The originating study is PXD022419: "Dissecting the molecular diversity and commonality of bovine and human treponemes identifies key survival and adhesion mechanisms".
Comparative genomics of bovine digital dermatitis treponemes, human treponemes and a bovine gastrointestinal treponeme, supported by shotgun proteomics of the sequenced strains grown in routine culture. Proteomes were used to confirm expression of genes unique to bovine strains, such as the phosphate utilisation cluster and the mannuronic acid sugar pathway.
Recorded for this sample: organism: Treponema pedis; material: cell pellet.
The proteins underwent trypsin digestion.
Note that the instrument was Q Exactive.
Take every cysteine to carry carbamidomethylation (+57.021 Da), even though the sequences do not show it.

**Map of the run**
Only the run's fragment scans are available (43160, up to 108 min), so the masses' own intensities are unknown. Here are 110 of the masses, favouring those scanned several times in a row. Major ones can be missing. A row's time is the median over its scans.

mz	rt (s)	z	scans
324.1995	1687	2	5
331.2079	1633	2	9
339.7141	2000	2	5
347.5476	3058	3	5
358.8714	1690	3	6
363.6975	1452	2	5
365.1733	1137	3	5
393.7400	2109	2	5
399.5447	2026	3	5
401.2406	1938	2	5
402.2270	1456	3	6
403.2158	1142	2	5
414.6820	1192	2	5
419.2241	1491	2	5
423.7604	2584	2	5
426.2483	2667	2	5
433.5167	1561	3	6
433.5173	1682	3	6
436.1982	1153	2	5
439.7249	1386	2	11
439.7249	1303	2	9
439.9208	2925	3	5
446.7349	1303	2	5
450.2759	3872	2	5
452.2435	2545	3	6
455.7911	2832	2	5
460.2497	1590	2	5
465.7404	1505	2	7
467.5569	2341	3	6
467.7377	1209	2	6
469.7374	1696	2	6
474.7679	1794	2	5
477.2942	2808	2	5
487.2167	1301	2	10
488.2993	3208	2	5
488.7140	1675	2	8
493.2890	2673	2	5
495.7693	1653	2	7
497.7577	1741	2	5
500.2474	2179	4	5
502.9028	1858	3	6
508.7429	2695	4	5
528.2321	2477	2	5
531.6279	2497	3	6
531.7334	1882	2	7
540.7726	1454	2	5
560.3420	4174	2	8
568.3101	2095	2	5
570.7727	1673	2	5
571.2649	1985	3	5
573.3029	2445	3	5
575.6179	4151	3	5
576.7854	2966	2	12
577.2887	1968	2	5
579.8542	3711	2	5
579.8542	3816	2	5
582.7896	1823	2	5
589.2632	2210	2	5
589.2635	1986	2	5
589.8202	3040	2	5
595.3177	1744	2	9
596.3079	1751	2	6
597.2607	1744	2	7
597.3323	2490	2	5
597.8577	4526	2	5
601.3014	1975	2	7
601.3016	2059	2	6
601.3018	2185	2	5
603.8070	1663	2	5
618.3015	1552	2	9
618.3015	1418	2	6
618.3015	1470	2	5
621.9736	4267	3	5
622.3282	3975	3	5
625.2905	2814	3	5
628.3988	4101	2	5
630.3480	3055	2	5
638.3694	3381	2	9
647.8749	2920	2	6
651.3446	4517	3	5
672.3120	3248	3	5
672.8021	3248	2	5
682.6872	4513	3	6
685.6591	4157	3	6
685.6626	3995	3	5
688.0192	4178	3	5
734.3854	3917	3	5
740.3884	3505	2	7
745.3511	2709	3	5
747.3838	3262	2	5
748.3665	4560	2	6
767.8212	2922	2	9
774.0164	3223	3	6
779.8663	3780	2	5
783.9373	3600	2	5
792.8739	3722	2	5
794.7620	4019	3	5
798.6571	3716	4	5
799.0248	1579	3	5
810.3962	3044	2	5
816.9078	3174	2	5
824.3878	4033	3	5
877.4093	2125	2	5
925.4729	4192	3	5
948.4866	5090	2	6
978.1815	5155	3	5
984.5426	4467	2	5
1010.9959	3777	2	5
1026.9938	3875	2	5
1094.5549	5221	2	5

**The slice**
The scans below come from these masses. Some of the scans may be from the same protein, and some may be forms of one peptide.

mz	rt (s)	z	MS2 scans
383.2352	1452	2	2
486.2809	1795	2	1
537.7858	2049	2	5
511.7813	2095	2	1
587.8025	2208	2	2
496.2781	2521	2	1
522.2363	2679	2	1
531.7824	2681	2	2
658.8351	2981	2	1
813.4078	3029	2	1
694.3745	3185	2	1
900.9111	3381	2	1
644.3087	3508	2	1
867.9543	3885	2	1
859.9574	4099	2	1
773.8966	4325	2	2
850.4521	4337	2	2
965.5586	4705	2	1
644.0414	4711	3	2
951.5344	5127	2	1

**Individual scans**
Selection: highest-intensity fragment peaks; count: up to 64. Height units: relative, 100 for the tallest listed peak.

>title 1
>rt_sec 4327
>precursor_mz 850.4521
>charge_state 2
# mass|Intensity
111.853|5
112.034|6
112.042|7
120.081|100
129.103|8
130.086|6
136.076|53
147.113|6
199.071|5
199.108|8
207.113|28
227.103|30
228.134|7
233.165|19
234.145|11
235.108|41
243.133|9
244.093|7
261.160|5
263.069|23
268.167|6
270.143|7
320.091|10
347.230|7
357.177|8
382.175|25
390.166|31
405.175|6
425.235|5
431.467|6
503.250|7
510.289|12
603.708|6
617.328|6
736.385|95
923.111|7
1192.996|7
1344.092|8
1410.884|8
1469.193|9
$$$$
Peak identities: 147.113 = y1 +K, 234.145 = y2 +S, 347.230 = y3 +L, 510.289 = y4 +Y, 736.385 = y6 +PE, 425.235 = y7²⁺ +L, 235.108 = b2 +YA, 382.175 = b3 +F, 129.103 = y1-H2O, 130.086 = y1-NH3, 207.113 = a2, 199.108 = internal-PE-CO, 227.103 = internal-PE, 228.134 = internal-NL, 233.165 = internal-FL-CO, 243.133 = internal-LE, 244.093 = internal-EN, 261.160 = internal-FL, 357.177 = internal-LEN, 390.166 = internal-PEY, 503.250 = internal-LPEY, 120.081 = imm F, 136.076 = imm Y
Peptide call: YAFLENLLPEYLSK
How sure: confident, 99%
From: AAA-ATPase-like domain-containing protein (TPE_2713, S5ZXF9, Treponema pedis)

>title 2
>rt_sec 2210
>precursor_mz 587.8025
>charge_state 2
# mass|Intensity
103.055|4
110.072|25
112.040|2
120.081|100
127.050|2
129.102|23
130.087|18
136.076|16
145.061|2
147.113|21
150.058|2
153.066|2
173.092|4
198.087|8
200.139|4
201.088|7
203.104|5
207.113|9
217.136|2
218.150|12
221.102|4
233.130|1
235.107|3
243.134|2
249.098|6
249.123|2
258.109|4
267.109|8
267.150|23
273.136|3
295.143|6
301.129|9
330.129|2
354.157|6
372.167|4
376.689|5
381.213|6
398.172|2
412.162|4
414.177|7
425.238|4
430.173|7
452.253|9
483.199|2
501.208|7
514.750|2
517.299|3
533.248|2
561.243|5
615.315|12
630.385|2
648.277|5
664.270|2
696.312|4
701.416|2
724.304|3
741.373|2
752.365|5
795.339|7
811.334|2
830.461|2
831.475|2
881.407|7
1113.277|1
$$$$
Peak identities: 147.113 = y1 +K, 517.299 = y4 +EQI, 630.385 = y5 +L, 701.416 = y6 +A, 830.461 = y7 +E, 145.061 = b2 +GS, 129.102 = y1-H2O, 130.087 = y1-NH3, 127.050 = b2-H2O, 198.087 = b3-H2O
Peptide call: GSAEEALEQIK
How sure: probable, 90%
From: AAA-ATPase-like domain-containing protein (TPE_2713, S5ZXF9, Treponema pedis)
Probable co-eluting peptide: FFEHYAYAK, 2+, precursor 588.28. Ions: 218.150 = y2, 295.143 = b2, 381.213 = y3, 452.253 = y4, 561.243 = b4, 615.315 = y5

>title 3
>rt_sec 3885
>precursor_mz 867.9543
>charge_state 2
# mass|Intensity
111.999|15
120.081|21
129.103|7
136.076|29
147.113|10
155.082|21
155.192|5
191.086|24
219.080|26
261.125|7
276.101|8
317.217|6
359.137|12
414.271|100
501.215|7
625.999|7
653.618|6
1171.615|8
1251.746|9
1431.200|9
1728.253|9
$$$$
Peak identities: 147.113 = y1 +K, 317.217 = y3 +GL, 414.271 = y4 +P, 219.080 = b2 +M[Oxidation]A, 276.101 = b3 +G, 129.103 = y1-H2O, 155.082 = b2-CH4SO, 359.137 = b4-H2O, 191.086 = a2, 501.215 = internal-LEEE, 120.081 = imm F
Peptide call: M[Oxidation]AGTAFLEEELLPGLK
How sure: probable, 90%
From: Periplasmic binding protein (TPE_2610, S5ZQZ7, Treponema pedis)

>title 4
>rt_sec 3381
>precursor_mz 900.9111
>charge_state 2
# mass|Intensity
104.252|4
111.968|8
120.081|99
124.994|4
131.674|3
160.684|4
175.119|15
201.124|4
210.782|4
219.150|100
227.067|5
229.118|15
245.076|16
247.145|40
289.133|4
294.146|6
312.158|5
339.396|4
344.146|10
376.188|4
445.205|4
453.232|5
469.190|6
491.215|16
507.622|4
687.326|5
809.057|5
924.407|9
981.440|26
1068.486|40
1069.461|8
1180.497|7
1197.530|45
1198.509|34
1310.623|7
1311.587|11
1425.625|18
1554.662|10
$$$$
Peak identities: 175.119 = y1 +R, 453.232 = y3 +FM, 924.407 = y7, 981.440 = y8 +G, 1068.486 = y9 +S, 1197.530 = y10 +E, 1310.623 = y11 +I, 1425.625 = y12 +D, 1554.662 = y13 +E, 247.145 = b2 +FV, 376.188 = b3 +E, 491.215 = b4 +D, 289.133 = y2-NH3, 1180.497 = y10-NH3, 219.150 = a2, 201.124 = internal-VE-CO, 227.067 = internal-ED-H2O, 229.118 = internal-VE, 245.076 = internal-ED, 344.146 = internal-VED, 120.081 = imm F
Peptide call: FVEDIESGNVEEFMR
How sure: confident, 99%
From: AAA-ATPase-like domain-containing protein (TPE_2713, S5ZXF9, Treponema pedis)

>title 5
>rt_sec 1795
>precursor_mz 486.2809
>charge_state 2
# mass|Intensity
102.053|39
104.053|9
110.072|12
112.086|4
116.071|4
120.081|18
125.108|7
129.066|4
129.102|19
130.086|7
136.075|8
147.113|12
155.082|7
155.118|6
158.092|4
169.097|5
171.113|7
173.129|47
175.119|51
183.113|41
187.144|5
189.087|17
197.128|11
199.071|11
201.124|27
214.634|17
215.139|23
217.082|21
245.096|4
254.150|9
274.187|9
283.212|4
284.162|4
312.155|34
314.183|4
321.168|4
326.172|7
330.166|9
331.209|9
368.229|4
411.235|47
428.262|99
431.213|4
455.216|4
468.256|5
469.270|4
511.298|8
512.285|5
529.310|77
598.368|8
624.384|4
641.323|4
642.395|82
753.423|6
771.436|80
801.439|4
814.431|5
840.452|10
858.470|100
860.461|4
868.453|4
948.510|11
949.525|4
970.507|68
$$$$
Peak identities: 175.119 = y1 +R, 274.187 = y2 +V, 331.209 = y3 +G, 428.262 = y4 +P, 214.634 = y4²⁺, 529.310 = y5 +T, 642.395 = y6 +I, 771.436 = y7 +E, 858.470 = y8 +S, 201.124 = b2 +LS, 330.166 = b3 +E, 158.092 = y1-NH3, 314.183 = y3-NH3, 411.235 = y4-NH3, 511.298 = y5-H2O, 512.285 = y5-NH3, 624.384 = y6-H2O, 753.423 = y7-H2O, 840.452 = y8-H2O, 183.113 = b2-H2O, 312.155 = b3-H2O, 173.129 = a2, 155.082 = internal-PG, 187.144 = internal-IT-CO, 189.087 = internal-SE-CO, 197.128 = internal-IT-H2O, 199.071 = internal-SE-H2O, 215.139 = internal-IT, 217.082 = internal-SE, 254.150 = internal-PGV, 431.213 = internal-SEIT, 112.086 = imm R-NH3
Peptide call: LSEITPGVR
How sure: confident, 99%
From: Periplasmic binding protein (TPE_2610, S5ZQZ7, Treponema pedis)

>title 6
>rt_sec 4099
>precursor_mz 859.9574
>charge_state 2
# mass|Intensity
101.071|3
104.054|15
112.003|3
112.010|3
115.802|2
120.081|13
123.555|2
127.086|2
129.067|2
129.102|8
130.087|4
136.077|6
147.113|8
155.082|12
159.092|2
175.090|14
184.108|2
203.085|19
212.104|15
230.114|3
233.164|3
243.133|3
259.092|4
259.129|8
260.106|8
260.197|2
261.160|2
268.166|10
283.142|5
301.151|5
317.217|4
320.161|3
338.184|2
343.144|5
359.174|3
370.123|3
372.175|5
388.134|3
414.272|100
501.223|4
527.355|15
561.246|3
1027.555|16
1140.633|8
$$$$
Relative to scan 3, this peptide measures about 15.99 Da lighter. Recurring here: that scan's y1, y3 and y4. Shifted by that mass: that scan's b2 to 203.085, b3 to 260.106.
Peak identities: 147.113 = y1 +K, 260.197 = y2 +L, 317.217 = y3 +G, 414.272 = y4 +P, 527.355 = y5 +L, 203.085 = b2 +MA, 260.106 = b3 +G, 129.102 = y1-H2O, 130.087 = y1-NH3, 343.144 = b4-H2O, 561.246 = b6-H2O, 175.090 = a2, 101.071 = internal-AG-CO, 127.086 = internal-PG-CO, 129.067 = internal-AG, 155.082 = internal-PG, 212.104 = internal-AGT-H2O, 230.114 = internal-AGT, 233.164 = internal-FL-CO, 243.133 = internal-LE, 259.092 = internal-EE, 261.160 = internal-FL, 268.166 = internal-LPG, 301.151 = internal-AGTA, 320.161 = internal-TAF, 370.123 = internal-EEE-H2O, 372.175 = internal-LEE, 388.134 = internal-EEE, 501.223 = internal-LEEE, 104.054 = imm M, 120.081 = imm F
Peptide call: MAGTAFLEEELLPGLK
How sure: confident, 99%
From: Periplasmic binding protein (TPE_2610, S5ZQZ7, Treponema pedis)

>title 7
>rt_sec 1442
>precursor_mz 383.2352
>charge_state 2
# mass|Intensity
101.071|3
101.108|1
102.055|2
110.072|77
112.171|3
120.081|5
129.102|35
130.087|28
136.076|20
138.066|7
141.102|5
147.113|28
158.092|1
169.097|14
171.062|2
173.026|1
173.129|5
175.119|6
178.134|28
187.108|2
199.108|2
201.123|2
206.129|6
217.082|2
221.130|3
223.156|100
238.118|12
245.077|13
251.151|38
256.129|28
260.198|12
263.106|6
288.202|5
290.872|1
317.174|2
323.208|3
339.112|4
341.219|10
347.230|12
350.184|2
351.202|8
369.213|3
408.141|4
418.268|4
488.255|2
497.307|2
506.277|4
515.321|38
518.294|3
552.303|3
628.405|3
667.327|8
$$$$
Peak identities: 147.113 = y1 +K, 260.198 = y2 +L, 347.230 = y3 +S, 418.268 = y4 +A, 515.321 = y5 +P, 628.405 = y6 +I, 251.151 = b2 +HI, 506.277 = b5 +PAS, 129.102 = y1-H2O, 130.087 = y1-NH3, 201.123 = y4-NH3²⁺, 497.307 = y5-H2O, 223.156 = a2, 141.102 = internal-PA-CO, 169.097 = internal-PA, 238.118 = internal-PAS-H2O, 256.129 = internal-PAS, 369.213 = internal-IPAS, 101.108 = imm K, 110.072 = imm H
Peptide call: HIPASLK
How sure: confident, 99%
From: Lipoprotein (TPE_2514, S6A508, Treponema pedis)

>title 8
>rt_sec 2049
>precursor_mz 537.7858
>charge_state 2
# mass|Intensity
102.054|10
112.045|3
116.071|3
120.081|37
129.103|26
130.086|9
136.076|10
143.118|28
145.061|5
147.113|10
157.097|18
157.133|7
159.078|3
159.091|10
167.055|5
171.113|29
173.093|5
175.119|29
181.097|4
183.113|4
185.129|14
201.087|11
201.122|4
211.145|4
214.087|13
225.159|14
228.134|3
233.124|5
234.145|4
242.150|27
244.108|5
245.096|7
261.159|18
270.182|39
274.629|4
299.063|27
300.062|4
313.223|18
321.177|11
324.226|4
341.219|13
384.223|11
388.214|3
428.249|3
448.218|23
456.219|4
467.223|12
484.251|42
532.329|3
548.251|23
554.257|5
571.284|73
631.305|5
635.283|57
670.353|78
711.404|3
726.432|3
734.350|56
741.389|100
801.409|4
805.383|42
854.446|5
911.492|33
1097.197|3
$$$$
Peak identities: 147.113 = y1 +K, 571.284 = y5, 734.350 = y6 +Y, 805.383 = y7 +A, 171.113 = b2 +LG, 270.182 = b3 +V, 341.219 = b4 +A, 321.177 = b6²⁺ +YH, 129.103 = y1-H2O, 130.086 = y1-NH3, 554.257 = y5-NH3, 456.219 = b9-NH3²⁺, 143.118 = a2, 313.223 = a4, 228.134 = internal-GVA, 136.076 = imm Y
Peptide call: LGVAYHSAQ[Deamidated]K
How sure: probable, 95%
From: NAD-dependent epimerase/dehydratase domain-containing protein (HMPREF9195_00877, A0AA87NRU9, Treponema medium)

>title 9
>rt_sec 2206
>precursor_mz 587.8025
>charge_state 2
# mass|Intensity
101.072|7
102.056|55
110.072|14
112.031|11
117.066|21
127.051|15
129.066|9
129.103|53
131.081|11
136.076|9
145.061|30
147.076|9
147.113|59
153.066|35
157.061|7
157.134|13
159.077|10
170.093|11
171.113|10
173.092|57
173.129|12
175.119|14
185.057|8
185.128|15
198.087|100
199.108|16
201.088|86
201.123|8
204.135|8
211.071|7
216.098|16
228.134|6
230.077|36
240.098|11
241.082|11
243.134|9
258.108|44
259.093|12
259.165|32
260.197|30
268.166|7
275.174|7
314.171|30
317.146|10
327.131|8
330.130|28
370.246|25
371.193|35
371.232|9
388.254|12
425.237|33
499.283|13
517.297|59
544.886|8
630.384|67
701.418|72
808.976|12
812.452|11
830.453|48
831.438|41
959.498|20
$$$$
The same precursor as scan 2 and at about the same time. The peaks in common include scan 2's b2, y1, y4, y5, y6 and y7.
Peak identities: 147.113 = y1 +K, 260.197 = y2 +I, 388.254 = y3 +Q, 517.297 = y4 +E, 630.384 = y5 +L, 701.418 = y6 +A, 830.453 = y7 +E, 959.498 = y8 +E, 145.061 = b2 +GS, 216.098 = b3 +A, 129.103 = y1-H2O, 370.246 = y3-H2O, 371.232 = y3-NH3, 499.283 = y4-H2O, 812.452 = y7-H2O, 127.051 = b2-H2O, 198.087 = b3-H2O, 327.131 = b4-H2O, 117.066 = a2, 314.171 = internal-EAL, 330.130 = internal-AEE, 371.193 = internal-LEQ, 101.072 = imm Q, 102.056 = imm E
Peptide call: GSAEEALEQIK
How sure: confident, 99%
From: AAA-ATPase-like domain-containing protein (TPE_2713, S5ZXF9, Treponema pedis)

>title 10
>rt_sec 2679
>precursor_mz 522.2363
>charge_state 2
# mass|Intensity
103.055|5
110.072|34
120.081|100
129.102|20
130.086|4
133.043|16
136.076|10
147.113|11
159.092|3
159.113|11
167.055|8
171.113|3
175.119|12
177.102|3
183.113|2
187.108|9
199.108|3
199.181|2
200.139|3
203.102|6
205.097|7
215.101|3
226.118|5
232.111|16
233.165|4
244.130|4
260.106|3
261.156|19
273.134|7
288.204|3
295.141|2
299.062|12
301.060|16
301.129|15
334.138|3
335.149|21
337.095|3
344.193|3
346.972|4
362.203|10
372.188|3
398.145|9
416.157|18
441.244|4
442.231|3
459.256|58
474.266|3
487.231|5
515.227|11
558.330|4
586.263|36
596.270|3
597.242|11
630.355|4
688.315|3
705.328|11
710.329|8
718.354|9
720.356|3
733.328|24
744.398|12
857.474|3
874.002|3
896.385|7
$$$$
Peak identities: 175.119 = y1 +R, 335.149 = y2 +C, 597.242 = y4 +FD, 710.329 = y5 +I, 896.385 = y7 +GE, 205.097 = b2 +FG, 334.138 = b3 +E, 177.102 = a2, 120.081 = imm F, 133.043 = imm C(cam)
Peptide call: FGEIFDCR
How sure: confident, 99%
From: Periplasmic binding protein (TPE_2610, S5ZQZ7, Treponema pedis)

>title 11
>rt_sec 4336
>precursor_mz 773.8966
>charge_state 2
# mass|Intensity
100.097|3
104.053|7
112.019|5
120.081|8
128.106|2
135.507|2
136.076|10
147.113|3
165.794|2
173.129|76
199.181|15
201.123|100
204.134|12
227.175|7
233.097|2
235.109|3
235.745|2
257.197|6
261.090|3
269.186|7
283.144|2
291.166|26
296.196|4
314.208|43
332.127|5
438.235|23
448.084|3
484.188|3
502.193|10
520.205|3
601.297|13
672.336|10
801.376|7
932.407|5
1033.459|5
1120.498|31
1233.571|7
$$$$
Peak identities: 147.113 = y1 +K, 204.134 = y2 +G, 291.166 = y3 +S, 438.235 = y4 +F, 601.297 = y5 +Y, 672.336 = y6 +A, 801.376 = y7 +E, 1033.459 = y9 +TM, 1120.498 = y10 +S, 1233.571 = y11 +L, 201.123 = b2 +SL, 314.208 = b3 +L, 296.196 = b3-H2O, 173.129 = a2, 199.181 = internal-LL-CO, 227.175 = internal-LL, 233.097 = internal-TM, 235.109 = internal-AY, 261.090 = internal-ME, 332.127 = internal-MEA, 104.053 = imm M, 120.081 = imm F, 136.076 = imm Y
Peptide call: SLLLSTMEAYFSGK
How sure: confident, 99%
From: AAA-ATPase-like domain-containing protein (TPE_2713, S5ZXF9, Treponema pedis)

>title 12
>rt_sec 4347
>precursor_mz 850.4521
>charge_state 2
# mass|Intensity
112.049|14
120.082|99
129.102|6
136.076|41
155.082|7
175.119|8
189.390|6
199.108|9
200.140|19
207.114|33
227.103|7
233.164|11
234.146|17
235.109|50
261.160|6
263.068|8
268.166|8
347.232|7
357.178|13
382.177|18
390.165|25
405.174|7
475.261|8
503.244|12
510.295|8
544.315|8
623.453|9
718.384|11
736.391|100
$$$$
The same precursor as scan 1 and at about the same time. The peaks in common include that scan's b2, b3, y2, y3, y4 and y6.
Peak identities: 234.146 = y2 +SK, 347.232 = y3 +L, 510.295 = y4 +Y, 736.391 = y6 +PE, 235.109 = b2 +YA, 382.177 = b3 +F, 129.102 = y1-H2O, 718.384 = y6-H2O, 207.114 = a2, 199.108 = internal-PE-CO, 227.103 = internal-PE, 233.164 = internal-FL-CO, 261.160 = internal-FL, 357.178 = internal-LEN, 390.165 = internal-PEY, 120.082 = imm F, 136.076 = imm Y
Peptide call: YAFLENLLPEYLSK
How sure: probable, 90%
From: AAA-ATPase-like domain-containing protein (TPE_2713, S5ZXF9, Treponema pedis)

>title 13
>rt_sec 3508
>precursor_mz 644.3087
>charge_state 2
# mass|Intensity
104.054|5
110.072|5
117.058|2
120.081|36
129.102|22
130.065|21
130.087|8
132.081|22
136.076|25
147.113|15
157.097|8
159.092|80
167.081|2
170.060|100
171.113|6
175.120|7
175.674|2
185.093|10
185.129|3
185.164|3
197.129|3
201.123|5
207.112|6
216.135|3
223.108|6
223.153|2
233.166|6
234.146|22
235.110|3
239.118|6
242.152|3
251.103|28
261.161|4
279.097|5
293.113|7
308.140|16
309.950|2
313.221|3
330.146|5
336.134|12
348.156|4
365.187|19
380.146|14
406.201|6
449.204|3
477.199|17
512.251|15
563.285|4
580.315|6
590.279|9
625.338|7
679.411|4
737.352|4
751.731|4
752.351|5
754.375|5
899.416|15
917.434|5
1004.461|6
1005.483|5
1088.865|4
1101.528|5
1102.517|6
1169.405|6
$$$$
Peak identities: 147.113 = y1 +K, 234.146 = y2 +S, 365.187 = y3 +M, 512.251 = y4 +F, 625.338 = y5 +I, 754.375 = y6 +E, 917.434 = y7 +Y, 1004.461 = y8 +S, 1101.528 = y9 +P, 129.102 = y1-H2O, 130.087 = y1-NH3, 216.135 = y2-H2O, 348.156 = y3-NH3, 737.352 = y6-NH3, 899.416 = y7-H2O, 380.146 = internal-SYE, 477.199 = internal-PSYE, 590.279 = internal-PSYEI, 104.054 = imm M, 120.081 = imm F, 136.076 = imm Y, 159.092 = imm W
Peptide call: WPSYEIFMSK
How sure: confident, 99%
From: Periplasmic binding protein (TPE_2610, S5ZQZ7, Treponema pedis)

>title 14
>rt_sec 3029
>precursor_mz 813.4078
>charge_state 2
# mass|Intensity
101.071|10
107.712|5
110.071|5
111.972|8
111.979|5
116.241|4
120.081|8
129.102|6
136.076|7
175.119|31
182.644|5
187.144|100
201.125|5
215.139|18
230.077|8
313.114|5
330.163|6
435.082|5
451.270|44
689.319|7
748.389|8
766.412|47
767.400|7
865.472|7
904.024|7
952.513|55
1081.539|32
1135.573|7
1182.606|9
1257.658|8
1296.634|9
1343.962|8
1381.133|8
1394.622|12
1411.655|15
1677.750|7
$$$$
Peak identities: 175.119 = y1 +R, 451.270 = y3 +YL, 766.412 = y6 +SLD, 865.472 = y7 +V, 952.513 = y8 +S, 1081.539 = y9 +E, 1182.606 = y10 +T, 1296.634 = y11 +N, 1411.655 = y12 +D, 215.139 = b2 +TL, 330.163 = b3 +D, 748.389 = y6-H2O, 1394.622 = y12-NH3, 187.144 = a2, 201.125 = internal-SL, 230.077 = internal-DN, 136.076 = imm Y
Peptide call: TLDNTESVSLDYLR
How sure: confident, 99%
From: AAA-ATPase-like domain-containing protein (TPE_2713, S5ZXF9, Treponema pedis)

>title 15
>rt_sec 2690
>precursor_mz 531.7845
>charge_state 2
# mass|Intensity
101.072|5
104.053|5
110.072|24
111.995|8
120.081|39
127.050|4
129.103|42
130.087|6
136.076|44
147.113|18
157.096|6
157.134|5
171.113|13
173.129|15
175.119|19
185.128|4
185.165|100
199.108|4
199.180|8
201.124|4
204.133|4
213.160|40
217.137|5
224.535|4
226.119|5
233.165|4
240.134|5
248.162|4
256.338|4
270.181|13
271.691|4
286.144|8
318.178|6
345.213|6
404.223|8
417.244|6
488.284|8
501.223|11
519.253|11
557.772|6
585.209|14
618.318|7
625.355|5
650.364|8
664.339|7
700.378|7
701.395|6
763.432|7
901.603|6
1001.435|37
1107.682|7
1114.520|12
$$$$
Peak identities: no assignments
Peptide call: unassigned

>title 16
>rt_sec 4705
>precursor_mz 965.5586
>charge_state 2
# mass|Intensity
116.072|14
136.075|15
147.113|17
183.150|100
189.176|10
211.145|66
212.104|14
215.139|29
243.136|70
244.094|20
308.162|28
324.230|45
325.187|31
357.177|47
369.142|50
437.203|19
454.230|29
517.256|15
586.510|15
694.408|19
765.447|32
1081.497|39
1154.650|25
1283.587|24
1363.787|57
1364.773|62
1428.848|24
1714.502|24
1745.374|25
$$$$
Peak identities: 147.113 = y1 +K, 694.408 = y6, 765.447 = y7 +A, 1363.787 = y12, 243.136 = b2 +LE, 357.177 = b3 +N, 454.230 = b4 +P, 437.203 = b4-NH3, 215.139 = a2, 324.230 = internal-IPI, 325.187 = internal-NPI, 136.075 = imm Y
Peptide call: LENPIPILFQAGYLTLK
How sure: probable, 90%
From: AAA-ATPase-like domain-containing protein (TPE_2713, S5ZXF9, Treponema pedis)

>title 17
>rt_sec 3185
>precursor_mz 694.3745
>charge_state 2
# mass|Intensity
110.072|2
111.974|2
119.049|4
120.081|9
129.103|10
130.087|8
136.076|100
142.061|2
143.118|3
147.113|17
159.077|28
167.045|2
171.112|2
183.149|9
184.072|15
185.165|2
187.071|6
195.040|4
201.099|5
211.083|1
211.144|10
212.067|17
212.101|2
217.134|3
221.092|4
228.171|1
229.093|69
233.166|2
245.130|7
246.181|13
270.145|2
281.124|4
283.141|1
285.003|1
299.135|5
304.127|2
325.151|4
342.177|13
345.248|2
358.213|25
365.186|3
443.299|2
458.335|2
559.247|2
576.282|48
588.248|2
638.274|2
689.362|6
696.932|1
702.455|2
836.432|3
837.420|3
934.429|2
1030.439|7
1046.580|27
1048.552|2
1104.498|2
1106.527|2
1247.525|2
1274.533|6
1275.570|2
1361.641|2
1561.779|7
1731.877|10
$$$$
Peak identities: 147.113 = y1 +K, 365.186 = y3 +SM, 576.282 = y5 +PN, 689.362 = y6 +I, 836.432 = y7 +F, 1046.580 = y9 +PI, 229.093 = b2 +NN, 342.177 = b3 +I, 129.103 = y1-H2O, 130.087 = y1-NH3, 211.083 = b2-H2O, 212.067 = b2-NH3, 325.151 = b3-NH3, 201.099 = a2, 183.149 = internal-IP-CO, 211.144 = internal-IP, 212.101 = internal-PN, 281.124 = internal-PNS-H2O, 299.135 = internal-PNS, 358.213 = internal-PIF, 120.081 = imm F
Peptide call: NNIPIFIPNSMK
How sure: confident, 99%
From: Periplasmic binding protein (TPE_2610, S5ZQZ7, Treponema pedis)
Probable co-eluting peptide: DAYGIDERDENTPFLVVK, 3+, precursor 694.35. Ions: 187.071 = b2, 246.181 = y2, 345.248 = y3, 458.335 = y4, 702.455 = y6, 1561.779 = y13

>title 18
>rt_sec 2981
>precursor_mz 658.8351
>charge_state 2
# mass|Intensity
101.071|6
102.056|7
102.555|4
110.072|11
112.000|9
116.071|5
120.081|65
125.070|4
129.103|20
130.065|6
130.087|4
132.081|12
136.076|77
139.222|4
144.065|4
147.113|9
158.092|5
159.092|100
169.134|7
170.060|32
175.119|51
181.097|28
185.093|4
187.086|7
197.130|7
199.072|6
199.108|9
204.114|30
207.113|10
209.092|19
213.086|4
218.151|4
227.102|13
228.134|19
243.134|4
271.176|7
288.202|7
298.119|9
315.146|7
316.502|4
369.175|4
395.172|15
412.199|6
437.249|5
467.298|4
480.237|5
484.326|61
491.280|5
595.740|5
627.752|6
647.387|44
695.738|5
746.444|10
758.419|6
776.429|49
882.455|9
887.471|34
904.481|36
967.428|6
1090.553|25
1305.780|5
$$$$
Peak identities: 175.119 = y1 +R, 288.202 = y2 +L, 484.326 = y4 +PV, 647.387 = y5 +Y, 776.429 = y6 +E, 904.481 = y7 +Q, 227.102 = b2 +EP, 158.092 = y1-NH3, 271.176 = y2-NH3, 467.298 = y4-NH3, 758.419 = y6-H2O, 209.092 = b2-H2O, 395.172 = b3-H2O, 102.056 = a1, 199.108 = a2, 169.134 = internal-PV-CO, 197.130 = internal-PV, 315.146 = internal-WQ, 412.199 = internal-PWQ, 101.071 = imm Q, 136.076 = imm Y, 159.092 = imm W
Peptide call: EPWQEYPVLR
How sure: confident, 99%
From: AAA-ATPase-like domain-containing protein (TPE_2713, S5ZXF9, Treponema pedis)

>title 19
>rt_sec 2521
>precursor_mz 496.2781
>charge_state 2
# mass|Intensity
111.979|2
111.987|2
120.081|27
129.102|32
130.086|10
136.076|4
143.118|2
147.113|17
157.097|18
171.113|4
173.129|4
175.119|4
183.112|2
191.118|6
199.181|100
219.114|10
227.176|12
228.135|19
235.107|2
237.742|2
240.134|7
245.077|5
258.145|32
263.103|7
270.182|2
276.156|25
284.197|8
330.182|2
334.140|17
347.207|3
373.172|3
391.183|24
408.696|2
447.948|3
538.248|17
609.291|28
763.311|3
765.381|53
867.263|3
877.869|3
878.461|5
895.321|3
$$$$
Peak identities: 147.113 = y1 +K, 276.156 = y2 +E, 391.183 = y3 +D, 538.248 = y4 +F, 609.291 = y5 +A, 765.381 = y7 +GV, 878.461 = y8 +I, 227.176 = b2 +LI, 284.197 = b3 +G, 129.102 = y1-H2O, 130.086 = y1-NH3, 258.145 = y2-H2O, 373.172 = y3-H2O, 199.181 = a2, 143.118 = internal-IG-CO, 157.097 = internal-GV, 171.113 = internal-IG, 191.118 = internal-AF-CO, 219.114 = internal-AF, 228.135 = internal-GVA, 235.107 = internal-FD-CO, 245.077 = internal-DE, 263.103 = internal-FD, 270.182 = internal-IGV, 334.140 = internal-AFD, 120.081 = imm F
Peptide call: LIGVAFDEK
How sure: confident, 99%
From: AAA-ATPase-like domain-containing protein (TPE_2713, S5ZXF9, Treponema pedis)

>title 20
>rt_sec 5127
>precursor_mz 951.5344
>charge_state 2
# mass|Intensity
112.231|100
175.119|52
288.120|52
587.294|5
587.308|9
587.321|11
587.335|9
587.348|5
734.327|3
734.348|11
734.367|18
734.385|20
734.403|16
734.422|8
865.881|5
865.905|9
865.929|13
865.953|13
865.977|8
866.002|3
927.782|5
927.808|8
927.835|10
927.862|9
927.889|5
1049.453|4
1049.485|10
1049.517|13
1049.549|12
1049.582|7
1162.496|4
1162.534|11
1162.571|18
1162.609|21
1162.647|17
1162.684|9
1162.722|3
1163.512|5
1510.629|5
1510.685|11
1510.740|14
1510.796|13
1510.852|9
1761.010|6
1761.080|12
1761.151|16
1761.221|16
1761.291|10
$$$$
Peak identities: 175.119 = y1 +R, 587.321 = y5, 734.385 = y6 +F, 1049.517 = y9 +LSD, 1162.609 = y10 +L
Peptide call: LLTDALILLSDFPSLDR
How sure: probable, 90%
From: Uncharacterized protein (TPE_0329, S5ZRZ1, Treponema pedis)

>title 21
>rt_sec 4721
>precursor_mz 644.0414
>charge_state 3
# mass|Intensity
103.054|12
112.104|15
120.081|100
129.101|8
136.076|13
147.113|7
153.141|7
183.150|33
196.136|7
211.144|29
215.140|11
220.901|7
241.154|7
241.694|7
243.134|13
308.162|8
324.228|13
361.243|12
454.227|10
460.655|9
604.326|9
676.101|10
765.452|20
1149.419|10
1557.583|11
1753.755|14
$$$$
Same neutral mass as scan 16, at another charge and at about the same time. The peaks in common include that scan's b2, b4, y1 and y7.
Peak identities: 147.113 = y1 +K, 361.243 = y3 +TL, 765.452 = y7, 243.134 = b2 +LE, 454.227 = b4 +NP, 129.101 = y1-H2O, 215.140 = a2, 183.150 = internal-PI-CO, 211.144 = internal-PI, 324.228 = internal-IPI, 120.081 = imm F, 136.076 = imm Y
Peptide call: LENPIPILFQAGYLTLK
How sure: probable, 90%
From: AAA-ATPase-like domain-containing protein (TPE_2713, S5ZXF9, Treponema pedis)

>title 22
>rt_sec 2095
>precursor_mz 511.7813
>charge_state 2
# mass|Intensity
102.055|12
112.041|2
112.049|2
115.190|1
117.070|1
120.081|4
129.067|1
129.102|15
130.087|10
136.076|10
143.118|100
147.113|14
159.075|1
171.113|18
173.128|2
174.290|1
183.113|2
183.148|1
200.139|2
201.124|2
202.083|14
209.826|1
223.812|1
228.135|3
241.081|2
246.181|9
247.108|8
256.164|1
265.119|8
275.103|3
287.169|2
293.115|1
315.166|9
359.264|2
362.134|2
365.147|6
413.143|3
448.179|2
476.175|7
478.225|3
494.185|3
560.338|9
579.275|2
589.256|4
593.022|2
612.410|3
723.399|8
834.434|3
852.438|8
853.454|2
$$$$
Peak identities: 147.113 = y1 +K, 246.181 = y2 +V, 359.264 = y3 +I, 560.338 = y5 +SN, 723.399 = y6 +Y, 852.438 = y7 +E, 171.113 = b2 +GI, 129.102 = y1-H2O, 130.087 = y1-NH3, 834.434 = y7-H2O, 143.118 = a2, 200.139 = internal-NI-CO, 202.083 = internal-SN, 228.135 = internal-NI, 265.119 = internal-EY-CO, 275.103 = internal-EY-H2O, 293.115 = internal-EY, 315.166 = internal-SNI, 365.147 = internal-YSN, 478.225 = internal-YSNI, 494.185 = internal-EYSN, 102.055 = imm E, 136.076 = imm Y
Peptide call: GIEYSNIVK
How sure: confident, 99%
From: Periplasmic binding protein (TPE_2610, S5ZQZ7, Treponema pedis)

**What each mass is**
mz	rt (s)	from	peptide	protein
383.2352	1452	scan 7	HIPASLK	Lipoprotein (S6A508)
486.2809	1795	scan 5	LSEITPGVR	Periplasmic binding protein (S5ZQZ7)
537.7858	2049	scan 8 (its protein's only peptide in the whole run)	LGVAYHSAQ[Deamidated]K	NAD-dependent epimerase/dehydratase domain-containing protein (A0AA87NRU9) (rests on one peptide)
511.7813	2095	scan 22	GIEYSNIVK	Periplasmic binding protein (S5ZQZ7)
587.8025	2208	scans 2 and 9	GSAEEALEQIK	AAA-ATPase-like domain-containing protein (S5ZXF9)
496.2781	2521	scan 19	LIGVAFDEK	AAA-ATPase-like domain-containing protein (S5ZXF9)
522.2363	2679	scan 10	FGEIFDCR	Periplasmic binding protein (S5ZQZ7)
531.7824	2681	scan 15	no label	-
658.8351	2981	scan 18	EPWQEYPVLR	AAA-ATPase-like domain-containing protein (S5ZXF9)
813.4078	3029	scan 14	TLDNTESVSLDYLR	AAA-ATPase-like domain-containing protein (S5ZXF9)
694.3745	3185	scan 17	NNIPIFIPNSMK	Periplasmic binding protein (S5ZQZ7)
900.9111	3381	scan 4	FVEDIESGNVEEFMR	AAA-ATPase-like domain-containing protein (S5ZXF9)
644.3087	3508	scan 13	WPSYEIFMSK	Periplasmic binding protein (S5ZQZ7)
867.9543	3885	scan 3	M[Oxidation]AGTAFLEEELLPGLK	Periplasmic binding protein (S5ZQZ7)
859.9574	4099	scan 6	MAGTAFLEEELLPGLK	Periplasmic binding protein (S5ZQZ7)
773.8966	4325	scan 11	SLLLSTMEAYFSGK	AAA-ATPase-like domain-containing protein (S5ZXF9)
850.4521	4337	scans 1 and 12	YAFLENLLPEYLSK	AAA-ATPase-like domain-containing protein (S5ZXF9)
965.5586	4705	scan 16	LENPIPILFQAGYLTLK	AAA-ATPase-like domain-containing protein (S5ZXF9)
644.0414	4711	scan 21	LENPIPILFQAGYLTLK	AAA-ATPase-like domain-containing protein (S5ZXF9)
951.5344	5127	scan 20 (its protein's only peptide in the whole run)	LLTDALILLSDFPSLDR	Uncharacterized protein (S5ZRZ1) (rests on one peptide)

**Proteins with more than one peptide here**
- Scans 1, 2, 4, 9, 11, 12, 14, 16, 18, 19 and 21: 8 peptides of AAA-ATPase-like domain-containing protein (TPE_2713, S5ZXF9, Treponema pedis). These scans cover residues 52-65, 83-92, 317-330, 336-352, 372-385, 396-410, 483-493 and 510-518 of its 530 residues.
- Scans 3, 5, 6, 10, 13, 17 and 22: 6 peptides of Periplasmic binding protein (TPE_2610, S5ZQZ7, Treponema pedis). These scans cover residues 101-116, 129-138, 154-174, 190-197 and 326-334 of its 349 residues.